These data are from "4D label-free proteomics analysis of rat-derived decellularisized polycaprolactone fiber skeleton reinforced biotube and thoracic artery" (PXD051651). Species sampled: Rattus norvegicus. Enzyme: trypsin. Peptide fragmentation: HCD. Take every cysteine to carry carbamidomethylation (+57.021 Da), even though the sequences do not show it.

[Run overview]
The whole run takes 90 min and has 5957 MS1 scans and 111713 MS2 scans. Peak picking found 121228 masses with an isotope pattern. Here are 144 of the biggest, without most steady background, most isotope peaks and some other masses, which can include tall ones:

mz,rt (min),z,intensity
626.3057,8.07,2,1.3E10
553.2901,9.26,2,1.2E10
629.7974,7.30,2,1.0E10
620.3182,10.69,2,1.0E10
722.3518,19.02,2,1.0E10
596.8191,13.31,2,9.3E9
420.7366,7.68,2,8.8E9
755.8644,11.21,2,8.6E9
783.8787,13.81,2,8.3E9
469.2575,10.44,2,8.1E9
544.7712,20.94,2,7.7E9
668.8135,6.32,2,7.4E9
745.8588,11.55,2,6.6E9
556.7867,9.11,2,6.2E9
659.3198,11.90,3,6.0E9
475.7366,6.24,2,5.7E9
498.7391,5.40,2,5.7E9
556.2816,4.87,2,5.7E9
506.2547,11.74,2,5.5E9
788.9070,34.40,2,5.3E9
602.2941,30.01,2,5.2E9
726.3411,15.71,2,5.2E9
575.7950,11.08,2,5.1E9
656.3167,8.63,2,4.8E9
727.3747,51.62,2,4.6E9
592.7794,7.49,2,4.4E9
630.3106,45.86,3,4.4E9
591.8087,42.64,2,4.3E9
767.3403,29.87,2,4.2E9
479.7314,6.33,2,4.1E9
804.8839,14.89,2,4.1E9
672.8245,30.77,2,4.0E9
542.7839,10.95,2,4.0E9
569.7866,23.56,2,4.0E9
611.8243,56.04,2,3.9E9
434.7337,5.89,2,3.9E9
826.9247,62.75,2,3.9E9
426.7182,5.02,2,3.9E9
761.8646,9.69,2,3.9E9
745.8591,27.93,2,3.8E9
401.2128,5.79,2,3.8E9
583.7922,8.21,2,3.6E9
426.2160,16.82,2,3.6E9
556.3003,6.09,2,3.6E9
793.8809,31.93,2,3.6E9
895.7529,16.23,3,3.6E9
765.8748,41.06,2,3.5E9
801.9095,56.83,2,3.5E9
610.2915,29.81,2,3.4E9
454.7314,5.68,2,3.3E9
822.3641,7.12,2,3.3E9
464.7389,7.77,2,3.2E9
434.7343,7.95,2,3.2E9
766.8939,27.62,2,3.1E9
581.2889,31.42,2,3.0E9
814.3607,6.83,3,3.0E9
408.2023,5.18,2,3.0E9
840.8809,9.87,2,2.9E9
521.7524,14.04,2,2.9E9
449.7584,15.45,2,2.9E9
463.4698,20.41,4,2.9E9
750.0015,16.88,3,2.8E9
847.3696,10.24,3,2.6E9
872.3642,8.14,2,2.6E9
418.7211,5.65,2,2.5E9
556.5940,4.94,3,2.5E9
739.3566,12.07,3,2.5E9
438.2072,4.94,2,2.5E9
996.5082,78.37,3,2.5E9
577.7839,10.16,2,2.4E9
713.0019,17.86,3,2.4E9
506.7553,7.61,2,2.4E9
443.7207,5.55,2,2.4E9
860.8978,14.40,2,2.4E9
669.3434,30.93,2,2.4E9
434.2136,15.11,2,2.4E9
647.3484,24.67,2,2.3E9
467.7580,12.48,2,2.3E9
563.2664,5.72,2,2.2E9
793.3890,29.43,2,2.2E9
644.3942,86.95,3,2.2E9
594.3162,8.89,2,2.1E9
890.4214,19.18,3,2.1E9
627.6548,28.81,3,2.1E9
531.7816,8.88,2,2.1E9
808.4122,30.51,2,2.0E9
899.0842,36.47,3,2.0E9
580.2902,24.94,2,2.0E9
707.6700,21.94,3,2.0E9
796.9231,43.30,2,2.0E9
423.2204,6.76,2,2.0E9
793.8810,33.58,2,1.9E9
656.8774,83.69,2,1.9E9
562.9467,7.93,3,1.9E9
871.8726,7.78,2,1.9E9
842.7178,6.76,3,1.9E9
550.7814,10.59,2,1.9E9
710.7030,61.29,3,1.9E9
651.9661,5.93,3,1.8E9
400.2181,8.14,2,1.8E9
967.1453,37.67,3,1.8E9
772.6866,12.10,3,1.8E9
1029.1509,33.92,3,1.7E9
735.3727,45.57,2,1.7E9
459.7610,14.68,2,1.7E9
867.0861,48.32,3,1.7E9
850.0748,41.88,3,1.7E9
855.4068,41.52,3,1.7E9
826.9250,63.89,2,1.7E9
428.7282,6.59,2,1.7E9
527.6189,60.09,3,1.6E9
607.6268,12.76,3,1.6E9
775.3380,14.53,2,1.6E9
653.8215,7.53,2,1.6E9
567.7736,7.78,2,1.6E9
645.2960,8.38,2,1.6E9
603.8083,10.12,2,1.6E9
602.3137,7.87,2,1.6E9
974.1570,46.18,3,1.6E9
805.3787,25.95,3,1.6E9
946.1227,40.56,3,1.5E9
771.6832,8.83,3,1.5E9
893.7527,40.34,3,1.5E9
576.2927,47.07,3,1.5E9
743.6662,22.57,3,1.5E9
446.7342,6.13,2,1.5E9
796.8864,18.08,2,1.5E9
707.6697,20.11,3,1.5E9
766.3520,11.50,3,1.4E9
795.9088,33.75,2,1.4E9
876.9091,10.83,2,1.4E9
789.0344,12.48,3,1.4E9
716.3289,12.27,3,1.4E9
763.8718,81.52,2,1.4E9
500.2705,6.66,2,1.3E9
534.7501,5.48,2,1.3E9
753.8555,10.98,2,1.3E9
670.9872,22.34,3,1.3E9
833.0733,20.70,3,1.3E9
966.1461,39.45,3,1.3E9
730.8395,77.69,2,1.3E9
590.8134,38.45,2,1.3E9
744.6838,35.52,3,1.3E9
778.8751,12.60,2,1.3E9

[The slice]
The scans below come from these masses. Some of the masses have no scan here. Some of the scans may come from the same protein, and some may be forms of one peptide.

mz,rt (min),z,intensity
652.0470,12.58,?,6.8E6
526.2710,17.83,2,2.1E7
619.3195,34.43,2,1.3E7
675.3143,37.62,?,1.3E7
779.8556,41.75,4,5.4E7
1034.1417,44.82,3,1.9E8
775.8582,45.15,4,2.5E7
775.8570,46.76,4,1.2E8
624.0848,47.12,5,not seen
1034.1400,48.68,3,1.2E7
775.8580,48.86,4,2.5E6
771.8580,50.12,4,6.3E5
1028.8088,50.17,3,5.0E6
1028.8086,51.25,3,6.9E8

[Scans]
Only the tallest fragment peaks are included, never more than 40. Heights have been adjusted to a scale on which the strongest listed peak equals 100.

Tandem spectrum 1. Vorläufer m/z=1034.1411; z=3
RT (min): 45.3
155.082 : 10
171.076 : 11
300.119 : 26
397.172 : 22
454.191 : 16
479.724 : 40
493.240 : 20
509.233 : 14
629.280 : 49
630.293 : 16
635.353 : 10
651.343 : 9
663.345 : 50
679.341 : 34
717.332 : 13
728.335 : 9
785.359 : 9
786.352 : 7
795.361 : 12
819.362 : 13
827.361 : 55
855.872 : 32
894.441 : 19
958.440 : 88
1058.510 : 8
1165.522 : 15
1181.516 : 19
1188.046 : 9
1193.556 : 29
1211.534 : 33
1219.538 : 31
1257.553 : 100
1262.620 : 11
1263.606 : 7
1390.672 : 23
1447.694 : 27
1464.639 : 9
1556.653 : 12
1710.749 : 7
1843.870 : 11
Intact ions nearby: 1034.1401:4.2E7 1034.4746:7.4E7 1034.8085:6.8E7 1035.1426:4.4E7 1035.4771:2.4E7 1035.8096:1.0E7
Leading candidate: GLP(+15.99)GPPGAP(+15.99)GPQGFQGPP(+15.99)GEP(+15.99)GEP(+15.99)GASGPM(+15.99)GPR - very weak; else GLPGPP(+15.99)GAP(+15.99)GPQGFQGPP(+15.99)GEP(+15.99)GEP(+15.99)GASGPM(+15.99)GPR - very weak; else GLP(+15.99)GPP(+15.99)GAPGPQGFQGPP(+15.99)GEP(+15.99)GEP(+15.99)GASGPM(+15.99)GPR - very weak; else GLP(+15.99)GPPGAP(+15.99)GPQGFQGPP(+15.99)GEP(+15.99)GEP(+15.99)GASGP(+15.99)MGPR - very weak
Localization is not certain.
Source protein: Collagen alpha-1(I) chain (Col1a1, P02454), if the peptide is right
What each peak is (best match):
1257.553 → y13
958.440 → y10
827.361 → y17 2+
663.345 → b8
629.280 → y13 2+
479.724 → y10 2+
855.872 → y18 2+
1219.538 → y25 2+
1193.556 → y13-CH4SO
1447.694 → b16
300.119 → int(P(+15.99)GE)
1390.672 → b15
397.172 → int(PP(+15.99)GE)
493.240 → int(P(+15.99)GPPGA)
894.441 → y10-CH4SO
717.332 → y7
1556.653 → y16
795.361 → y17-CH4SO 2+
1262.620 → b14
1843.870 → b20
171.076 → int(P(+15.99)G)
635.353 → a8
155.082 → int(GP)
1710.749 → y18

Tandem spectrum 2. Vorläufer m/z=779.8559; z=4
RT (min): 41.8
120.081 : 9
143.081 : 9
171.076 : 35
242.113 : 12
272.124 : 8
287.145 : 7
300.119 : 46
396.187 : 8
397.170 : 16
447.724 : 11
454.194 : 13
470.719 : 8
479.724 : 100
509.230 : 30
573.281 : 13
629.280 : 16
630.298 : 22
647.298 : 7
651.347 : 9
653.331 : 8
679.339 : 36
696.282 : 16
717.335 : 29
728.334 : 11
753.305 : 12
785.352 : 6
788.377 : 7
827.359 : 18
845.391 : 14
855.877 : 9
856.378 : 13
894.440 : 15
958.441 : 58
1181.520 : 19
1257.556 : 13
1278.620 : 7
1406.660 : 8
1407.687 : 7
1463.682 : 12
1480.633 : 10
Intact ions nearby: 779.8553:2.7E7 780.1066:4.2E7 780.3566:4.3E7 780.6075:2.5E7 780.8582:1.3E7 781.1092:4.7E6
Leading candidate: GLP(+15.99)GPP(+15.99)GAP(+15.99)GPQGFQGPP(+15.99)GEP(+15.99)GEP(+15.99)GASGPM(+15.99)GPR - very weak
Source protein: Collagen alpha-1(I) chain (Col1a1, P02454), if the peptide is right
What each peak is:
479.724 → y10 2+
958.441 → y10
300.119 → int(P(+15.99)GE)
679.339 → b8
171.076 → int(P(+15.99)G)
717.335 → y7
630.298 → y6
827.359 → y17 2+
629.280 → y13 2+
397.170 → int(PP(+15.99)GE)
894.440 → y10-CH4SO
845.391 → y9
573.281 → y5
1257.556 → y13
856.378 → y18 2+ M+1
1463.682 → b16
242.113 → int(P(+15.99)GA)
447.724 → y10-CH4SO 2+
855.877 → y18 2+
120.081 → immonium F
143.081 → int(P(+15.99)G-CO)
651.347 → a8
396.187 → int(P(+15.99)GPQ)
1406.660 → b15
470.719 → y10-H2O 2+
287.145 → y5 2+
788.377 → y8
1278.620 → b14

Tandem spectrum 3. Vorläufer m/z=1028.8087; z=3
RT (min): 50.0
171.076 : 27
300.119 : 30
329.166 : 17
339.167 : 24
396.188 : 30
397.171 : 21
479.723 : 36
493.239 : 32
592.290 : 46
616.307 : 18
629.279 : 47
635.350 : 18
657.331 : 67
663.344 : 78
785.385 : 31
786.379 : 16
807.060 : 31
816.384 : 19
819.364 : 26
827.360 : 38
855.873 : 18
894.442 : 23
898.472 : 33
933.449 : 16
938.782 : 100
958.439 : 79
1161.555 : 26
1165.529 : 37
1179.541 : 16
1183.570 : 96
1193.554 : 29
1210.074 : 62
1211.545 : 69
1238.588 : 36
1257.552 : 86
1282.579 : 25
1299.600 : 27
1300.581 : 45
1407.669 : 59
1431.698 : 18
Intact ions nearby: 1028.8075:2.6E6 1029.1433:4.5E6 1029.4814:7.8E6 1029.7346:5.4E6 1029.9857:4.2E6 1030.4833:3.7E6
Leading candidate: GLP(+15.99)GPPGAPGPQGFQGPP(+15.99)GEP(+15.99)GEP(+15.99)GASGPM(+15.99)GPR - very weak
Source protein: Collagen alpha-1(I) chain (Col1a1, P02454), if the peptide is right
What each peak is:
1257.552 → y13
958.439 → y10
663.344 → b8
1211.545 → y25 2+
629.279 → y13 2+
827.360 → y17 2+
479.723 → y10 2+
493.239 → int(P(+15.99)GPPGA)
396.188 → int(QGPP(+15.99))
300.119 → int(P(+15.99)GE)
1193.554 → y13-CH4SO
894.442 → y10-CH4SO
397.171 → int(PP(+15.99)GE)
855.873 → y18 2+
1431.698 → b16
635.350 → a8
1179.541 → y25-CH4SO 2+

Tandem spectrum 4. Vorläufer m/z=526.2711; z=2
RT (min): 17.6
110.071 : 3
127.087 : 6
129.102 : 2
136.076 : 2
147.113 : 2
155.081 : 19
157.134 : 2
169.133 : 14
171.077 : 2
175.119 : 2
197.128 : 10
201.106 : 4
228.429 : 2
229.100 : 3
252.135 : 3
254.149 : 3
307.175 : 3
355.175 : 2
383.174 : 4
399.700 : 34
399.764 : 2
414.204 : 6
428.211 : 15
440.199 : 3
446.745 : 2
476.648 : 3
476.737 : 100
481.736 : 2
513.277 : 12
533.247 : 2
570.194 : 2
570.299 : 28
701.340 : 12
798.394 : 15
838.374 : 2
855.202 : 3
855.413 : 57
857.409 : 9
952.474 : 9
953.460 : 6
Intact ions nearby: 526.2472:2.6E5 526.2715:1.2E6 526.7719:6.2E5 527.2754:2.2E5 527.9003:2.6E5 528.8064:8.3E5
Leading candidate: VPGPMGPSGPR - very strong
Source protein: Collagen alpha-1(I) chain (Col1a1, P02454)
What each peak is:
476.737 → y10 2+
855.413 → y9
399.700 → y8 2+
570.299 → y6
155.081 → int(PG)
798.394 → y8
428.211 → y9 2+
169.133 → a2
513.277 → y5
701.340 → y7
197.128 → b2
952.474 → y10
127.087 → int(PG-CO)
383.174 → int(PGPM)
201.106 → int(PM-CO)
254.149 → b3
440.199 → int(PGPMG)
252.135 → int(PGP)
229.100 → int(PM)
175.119 → y1

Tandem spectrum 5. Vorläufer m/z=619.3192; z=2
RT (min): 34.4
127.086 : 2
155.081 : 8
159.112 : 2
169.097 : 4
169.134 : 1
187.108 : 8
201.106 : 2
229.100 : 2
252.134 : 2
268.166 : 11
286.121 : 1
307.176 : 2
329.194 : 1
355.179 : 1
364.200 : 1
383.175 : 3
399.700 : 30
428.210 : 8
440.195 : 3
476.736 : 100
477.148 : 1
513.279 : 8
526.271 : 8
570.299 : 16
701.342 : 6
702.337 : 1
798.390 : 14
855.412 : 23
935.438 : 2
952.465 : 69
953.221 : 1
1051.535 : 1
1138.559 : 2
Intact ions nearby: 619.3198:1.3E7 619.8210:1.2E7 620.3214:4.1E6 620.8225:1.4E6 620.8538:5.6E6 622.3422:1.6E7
Against scan 4, the neutral mass is about 186.10 Da heavier. Shared peaks include that scan's y6, y7, y8, y8 2+, y9, y9 2+, y10 and y10 2+.
Leading candidate: VSVPGPMGPSGPR - very strong
Source protein: Collagen alpha-1(I) chain (Col1a1, P02454)
What each peak is:
476.736 → y10 2+
952.465 → y10
399.700 → y8 2+
855.412 → y9
570.299 → y6
798.390 → y8
268.166 → b3-H2O
526.271 → y11 2+
428.210 → y9 2+
187.108 → b2
513.279 → y5
155.081 → int(PG)
701.342 → y7
169.097 → b2-H2O
440.195 → int(PGPMG)
383.175 → int(PGPM)
935.438 → y10-NH3
252.134 → int(PGP)
159.112 → a2
201.106 → int(PM-CO)
127.086 → int(PG-CO)
229.100 → int(PM)
1138.559 → y12
1051.535 → y11
286.121 → int(GPM)
329.194 → y3

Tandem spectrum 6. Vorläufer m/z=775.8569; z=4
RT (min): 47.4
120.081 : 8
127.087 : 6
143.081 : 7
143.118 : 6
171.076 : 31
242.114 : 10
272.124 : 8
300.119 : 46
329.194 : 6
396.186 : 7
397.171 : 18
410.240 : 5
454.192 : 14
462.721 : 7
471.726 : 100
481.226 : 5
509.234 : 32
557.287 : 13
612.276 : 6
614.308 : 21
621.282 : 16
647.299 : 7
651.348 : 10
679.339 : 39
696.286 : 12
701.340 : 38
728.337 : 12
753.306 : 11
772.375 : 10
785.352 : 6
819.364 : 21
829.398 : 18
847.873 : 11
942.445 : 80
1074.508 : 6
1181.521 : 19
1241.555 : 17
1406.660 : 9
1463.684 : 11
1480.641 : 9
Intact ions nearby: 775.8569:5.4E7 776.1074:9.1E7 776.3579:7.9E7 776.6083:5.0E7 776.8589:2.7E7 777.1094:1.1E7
Leading candidate: GLP(+15.99)GPP(+15.99)GAP(+15.99)GPQGFQGPP(+15.99)GEP(+15.99)GEP(+15.99)GASGPMGPR - very weak
Source protein: Collagen alpha-1(I) chain (Col1a1, P02454), if the peptide is right
What each peak is:
471.726 → y10 2+
942.445 → y10
300.119 → int(P(+15.99)GE)
679.339 → b8
701.340 → y7
509.234 → int(P(+15.99)GPP(+15.99)GA)
171.076 → int(P(+15.99)G)
614.308 → y6
819.364 → y17 2+
397.171 → int(PP(+15.99)GE)
829.398 → y9
1241.555 → y13
621.282 → y13 2+
557.287 → y5
847.873 → y18 2+
1463.684 → b16
651.348 → a8
242.114 → int(P(+15.99)GA)
772.375 → y8
1406.660 → b15
120.081 → immonium F
143.081 → int(P(+15.99)G-CO)
396.186 → int(P(+15.99)GPQ)
462.721 → y10-H2O 2+
143.118 → a2
329.194 → y3
612.276 → y13-H2O 2+

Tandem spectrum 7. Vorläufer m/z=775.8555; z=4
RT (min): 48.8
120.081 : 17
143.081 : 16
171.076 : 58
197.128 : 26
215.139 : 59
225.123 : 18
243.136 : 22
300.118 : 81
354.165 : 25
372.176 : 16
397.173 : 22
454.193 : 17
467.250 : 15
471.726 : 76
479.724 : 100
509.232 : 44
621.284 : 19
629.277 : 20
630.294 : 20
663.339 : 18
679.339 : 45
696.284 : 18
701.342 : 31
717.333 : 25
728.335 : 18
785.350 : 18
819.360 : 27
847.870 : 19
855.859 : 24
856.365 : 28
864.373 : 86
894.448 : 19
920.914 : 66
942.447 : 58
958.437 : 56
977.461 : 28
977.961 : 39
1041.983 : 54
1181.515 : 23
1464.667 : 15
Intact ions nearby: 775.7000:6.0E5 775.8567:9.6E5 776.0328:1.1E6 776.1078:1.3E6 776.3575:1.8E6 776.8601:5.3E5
Leading candidate: GLP(+15.99)GPP(+15.99)GAP(+15.99)GPQGFQGPPGEP(+15.99)GEP(+15.99)GASGP(+15.99)MGPR - very weak
Source protein: Collagen alpha-1(I) chain (Col1a1, P02454), if the peptide is right
What each peak is:
479.724 → y10 2+
300.118 → int(GEP(+15.99))
958.437 → y10
679.339 → b8
509.232 → int(P(+15.99)GPP(+15.99)GA)
819.360 → y17 2+
717.333 → y7
397.173 → int(PGEP(+15.99))
630.294 → y6
629.277 → y13 2+
847.870 → y18 2+
454.193 → int(PGEP(+15.99)G)
120.081 → immonium F

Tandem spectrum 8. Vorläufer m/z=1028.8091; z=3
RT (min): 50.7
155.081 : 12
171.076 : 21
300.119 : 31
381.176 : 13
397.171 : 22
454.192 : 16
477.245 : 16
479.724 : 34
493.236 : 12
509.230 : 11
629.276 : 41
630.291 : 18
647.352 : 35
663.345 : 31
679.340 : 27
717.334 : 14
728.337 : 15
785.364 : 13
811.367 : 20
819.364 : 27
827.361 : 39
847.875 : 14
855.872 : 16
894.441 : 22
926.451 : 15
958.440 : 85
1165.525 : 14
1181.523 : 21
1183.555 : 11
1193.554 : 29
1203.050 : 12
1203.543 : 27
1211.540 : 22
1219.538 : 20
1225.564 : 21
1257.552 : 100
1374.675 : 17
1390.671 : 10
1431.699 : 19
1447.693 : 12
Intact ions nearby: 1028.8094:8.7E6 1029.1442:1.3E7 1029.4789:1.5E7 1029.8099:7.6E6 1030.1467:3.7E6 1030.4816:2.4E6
Leading candidate: none found

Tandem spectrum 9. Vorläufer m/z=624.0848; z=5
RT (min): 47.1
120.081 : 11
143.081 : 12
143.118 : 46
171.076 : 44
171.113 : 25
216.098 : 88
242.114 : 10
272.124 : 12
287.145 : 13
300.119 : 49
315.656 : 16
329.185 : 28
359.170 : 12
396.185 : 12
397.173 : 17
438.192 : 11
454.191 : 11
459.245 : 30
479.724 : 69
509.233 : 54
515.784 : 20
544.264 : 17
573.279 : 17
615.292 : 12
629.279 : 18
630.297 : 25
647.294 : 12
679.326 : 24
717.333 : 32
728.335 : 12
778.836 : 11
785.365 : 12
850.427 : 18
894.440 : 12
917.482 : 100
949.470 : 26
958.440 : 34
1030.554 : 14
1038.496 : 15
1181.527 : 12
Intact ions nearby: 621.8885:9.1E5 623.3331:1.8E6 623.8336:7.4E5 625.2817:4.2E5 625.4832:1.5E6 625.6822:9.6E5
Leading candidate: GLP(+15.99)GPP(+15.99)GAP(+15.99)GPQGFQGPP(+15.99)GEP(+15.99)GEP(+15.99)GASGPM(+15.99)GPR - very weak
Source protein: Collagen alpha-1(I) chain (Col1a1, P02454), if the peptide is right
What each peak is:
216.098 → int(GAS)
479.724 → y10 2+
509.233 → int(P(+15.99)GPP(+15.99)GA)
300.119 → int(P(+15.99)GE)
143.118 → a2
958.440 → y10
717.333 → y7
630.297 → y6
171.113 → b2
629.279 → y13 2+
397.173 → int(PP(+15.99)GE)
573.279 → y5
315.656 → y6 2+
287.145 → y5 2+
615.292 → int(PQGFQG)
359.170 → y7 2+
894.440 → y10-CH4SO
396.185 → int(P(+15.99)GPQ)
778.836 → y16 2+
120.081 → immonium F
242.114 → int(P(+15.99)GA)

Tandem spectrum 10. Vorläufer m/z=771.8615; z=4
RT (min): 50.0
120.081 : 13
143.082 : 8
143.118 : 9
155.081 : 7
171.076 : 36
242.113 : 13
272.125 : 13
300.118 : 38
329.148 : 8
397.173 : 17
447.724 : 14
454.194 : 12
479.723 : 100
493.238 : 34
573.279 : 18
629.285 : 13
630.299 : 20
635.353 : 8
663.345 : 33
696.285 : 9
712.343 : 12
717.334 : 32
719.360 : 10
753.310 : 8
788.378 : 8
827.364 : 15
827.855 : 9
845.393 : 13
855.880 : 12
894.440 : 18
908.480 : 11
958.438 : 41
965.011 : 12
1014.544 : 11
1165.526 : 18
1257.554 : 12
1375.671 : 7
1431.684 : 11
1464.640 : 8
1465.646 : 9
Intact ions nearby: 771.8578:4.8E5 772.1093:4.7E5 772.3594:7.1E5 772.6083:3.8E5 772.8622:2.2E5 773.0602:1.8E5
Leading candidate: GLP(+15.99)GPPGAPGPQGFQGPP(+15.99)GEP(+15.99)GEP(+15.99)GASGPM(+15.99)GPR - very weak
Source protein: Collagen alpha-1(I) chain (Col1a1, P02454), if the peptide is right
What each peak is:
479.723 → y10 2+
958.438 → y10
300.118 → int(P(+15.99)GE)
171.076 → int(P(+15.99)G)
493.238 → int(P(+15.99)GPPGA)
663.345 → b8
717.334 → y7
630.299 → y6
894.440 → y10-CH4SO
573.279 → y5
397.173 → int(PP(+15.99)GE)
827.364 → y17 2+
447.724 → y10-CH4SO 2+
629.285 → y13 2+
845.393 → y9
120.081 → immonium F
242.113 → int(P(+15.99)GA)
1257.554 → y13
855.880 → y18 2+
1431.684 → b16
143.118 → a2
143.082 → int(P(+15.99)G-CO)
329.148 → int(P(+15.99)GAS)
788.378 → y8
635.353 → a8
155.081 → int(GP)

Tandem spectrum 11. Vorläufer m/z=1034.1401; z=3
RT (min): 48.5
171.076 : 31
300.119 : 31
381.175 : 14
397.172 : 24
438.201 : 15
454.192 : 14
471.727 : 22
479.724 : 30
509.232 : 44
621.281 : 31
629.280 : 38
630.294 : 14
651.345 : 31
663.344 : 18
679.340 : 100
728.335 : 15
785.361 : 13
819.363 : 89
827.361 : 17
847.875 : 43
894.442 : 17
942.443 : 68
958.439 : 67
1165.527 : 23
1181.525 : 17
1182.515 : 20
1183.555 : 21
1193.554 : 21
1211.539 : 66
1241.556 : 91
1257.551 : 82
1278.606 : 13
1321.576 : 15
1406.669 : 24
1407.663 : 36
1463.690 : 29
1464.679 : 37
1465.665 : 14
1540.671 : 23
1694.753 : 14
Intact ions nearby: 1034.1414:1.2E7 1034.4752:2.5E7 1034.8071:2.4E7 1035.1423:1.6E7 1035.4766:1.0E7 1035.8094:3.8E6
Leading candidate: none found

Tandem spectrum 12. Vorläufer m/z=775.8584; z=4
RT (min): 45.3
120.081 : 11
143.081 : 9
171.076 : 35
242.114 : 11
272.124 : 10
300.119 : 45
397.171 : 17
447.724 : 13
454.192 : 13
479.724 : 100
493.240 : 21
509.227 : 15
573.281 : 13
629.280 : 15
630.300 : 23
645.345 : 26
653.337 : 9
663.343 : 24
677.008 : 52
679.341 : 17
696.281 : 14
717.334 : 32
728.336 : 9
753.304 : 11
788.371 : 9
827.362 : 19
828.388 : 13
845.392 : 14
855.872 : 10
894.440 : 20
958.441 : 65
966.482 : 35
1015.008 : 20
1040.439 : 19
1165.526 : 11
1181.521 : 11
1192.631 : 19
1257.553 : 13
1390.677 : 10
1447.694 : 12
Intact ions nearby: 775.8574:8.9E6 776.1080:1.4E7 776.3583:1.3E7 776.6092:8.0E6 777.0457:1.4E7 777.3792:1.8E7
Leading candidate: GLP(+15.99)GPPGAP(+15.99)GPQGFQGPP(+15.99)GEP(+15.99)GEP(+15.99)GASGPM(+15.99)GPR - very weak; else GLPGPP(+15.99)GAP(+15.99)GPQGFQGPP(+15.99)GEP(+15.99)GEP(+15.99)GASGPM(+15.99)GPR - very weak; else GLP(+15.99)GPP(+15.99)GAPGPQGFQGPP(+15.99)GEP(+15.99)GEP(+15.99)GASGPM(+15.99)GPR - very weak; else GLP(+15.99)GPPGAP(+15.99)GPQGFQGPP(+15.99)GEP(+15.99)GEP(+15.99)GASGP(+15.99)MGPR - very weak
Localization is not certain.
Source protein: Collagen alpha-1(I) chain (Col1a1, P02454), if the peptide is right
What each peak is (best match):
479.724 → y10 2+
958.441 → y10
300.119 → int(P(+15.99)GE)
171.076 → int(P(+15.99)G)
717.334 → y7
663.343 → b8
630.300 → y6
493.240 → int(P(+15.99)GPPGA)
894.440 → y10-CH4SO
827.362 → y17 2+
397.171 → int(PP(+15.99)GE)
629.280 → y13 2+
845.392 → y9
447.724 → y10-CH4SO 2+
1257.553 → y13
573.281 → y5
1447.694 → b16
242.114 → int(GAP(+15.99))
120.081 → immonium F
1390.677 → b15
855.872 → y18 2+
143.081 → int(P(+15.99)G-CO)
788.371 → y8
653.337 → y7-CH4SO

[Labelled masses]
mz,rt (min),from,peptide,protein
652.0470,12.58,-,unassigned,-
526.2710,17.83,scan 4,VPGPMGPSGPR,Col1a1
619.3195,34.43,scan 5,VSVPGPMGPSGPR,Col1a1
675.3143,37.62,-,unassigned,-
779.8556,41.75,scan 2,GLP(+15.99)GPP(+15.99)GAP(+15.99)GPQGFQGPP(+15.99)GEP(+15.99)GEP(+15.99)GASGPM(+15.99)GPR (only a guess),"Col1a1, if the peptide is right"
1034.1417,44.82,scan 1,GLP(+15.99)GPPGAP(+15.99)GPQGFQGPP(+15.99)GEP(+15.99)GEP(+15.99)GASGPM(+15.99)GPR (only a guess),"Col1a1, if the peptide is right"
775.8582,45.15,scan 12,GLP(+15.99)GPPGAP(+15.99)GPQGFQGPP(+15.99)GEP(+15.99)GEP(+15.99)GASGPM(+15.99)GPR (only a guess),"Col1a1, if the peptide is right"
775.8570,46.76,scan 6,GLP(+15.99)GPP(+15.99)GAP(+15.99)GPQGFQGPP(+15.99)GEP(+15.99)GEP(+15.99)GASGPMGPR (only a guess),"Col1a1, if the peptide is right"
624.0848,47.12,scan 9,GLP(+15.99)GPP(+15.99)GAP(+15.99)GPQGFQGPP(+15.99)GEP(+15.99)GEP(+15.99)GASGPM(+15.99)GPR (only a guess),"Col1a1, if the peptide is right"
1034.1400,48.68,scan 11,unassigned,-
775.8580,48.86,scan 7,GLP(+15.99)GPP(+15.99)GAP(+15.99)GPQGFQGPPGEP(+15.99)GEP(+15.99)GASGP(+15.99)MGPR (only a guess),"Col1a1, if the peptide is right"
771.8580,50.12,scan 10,GLP(+15.99)GPPGAPGPQGFQGPP(+15.99)GEP(+15.99)GEP(+15.99)GASGPM(+15.99)GPR (only a guess),"Col1a1, if the peptide is right"
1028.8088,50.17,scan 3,GLP(+15.99)GPPGAPGPQGFQGPP(+15.99)GEP(+15.99)GEP(+15.99)GASGPM(+15.99)GPR (only a guess),"Col1a1, if the peptide is right"
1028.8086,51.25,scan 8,unassigned,-

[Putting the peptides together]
- Scans 4 and 5: 2 peptides of Collagen alpha-1(I) chain (Col1a1, P02454). These scans cover residues 164-176 of its 1453 residues. Scans 1, 2, 3, 6, 7, 9, 10 and 12 may belong here too.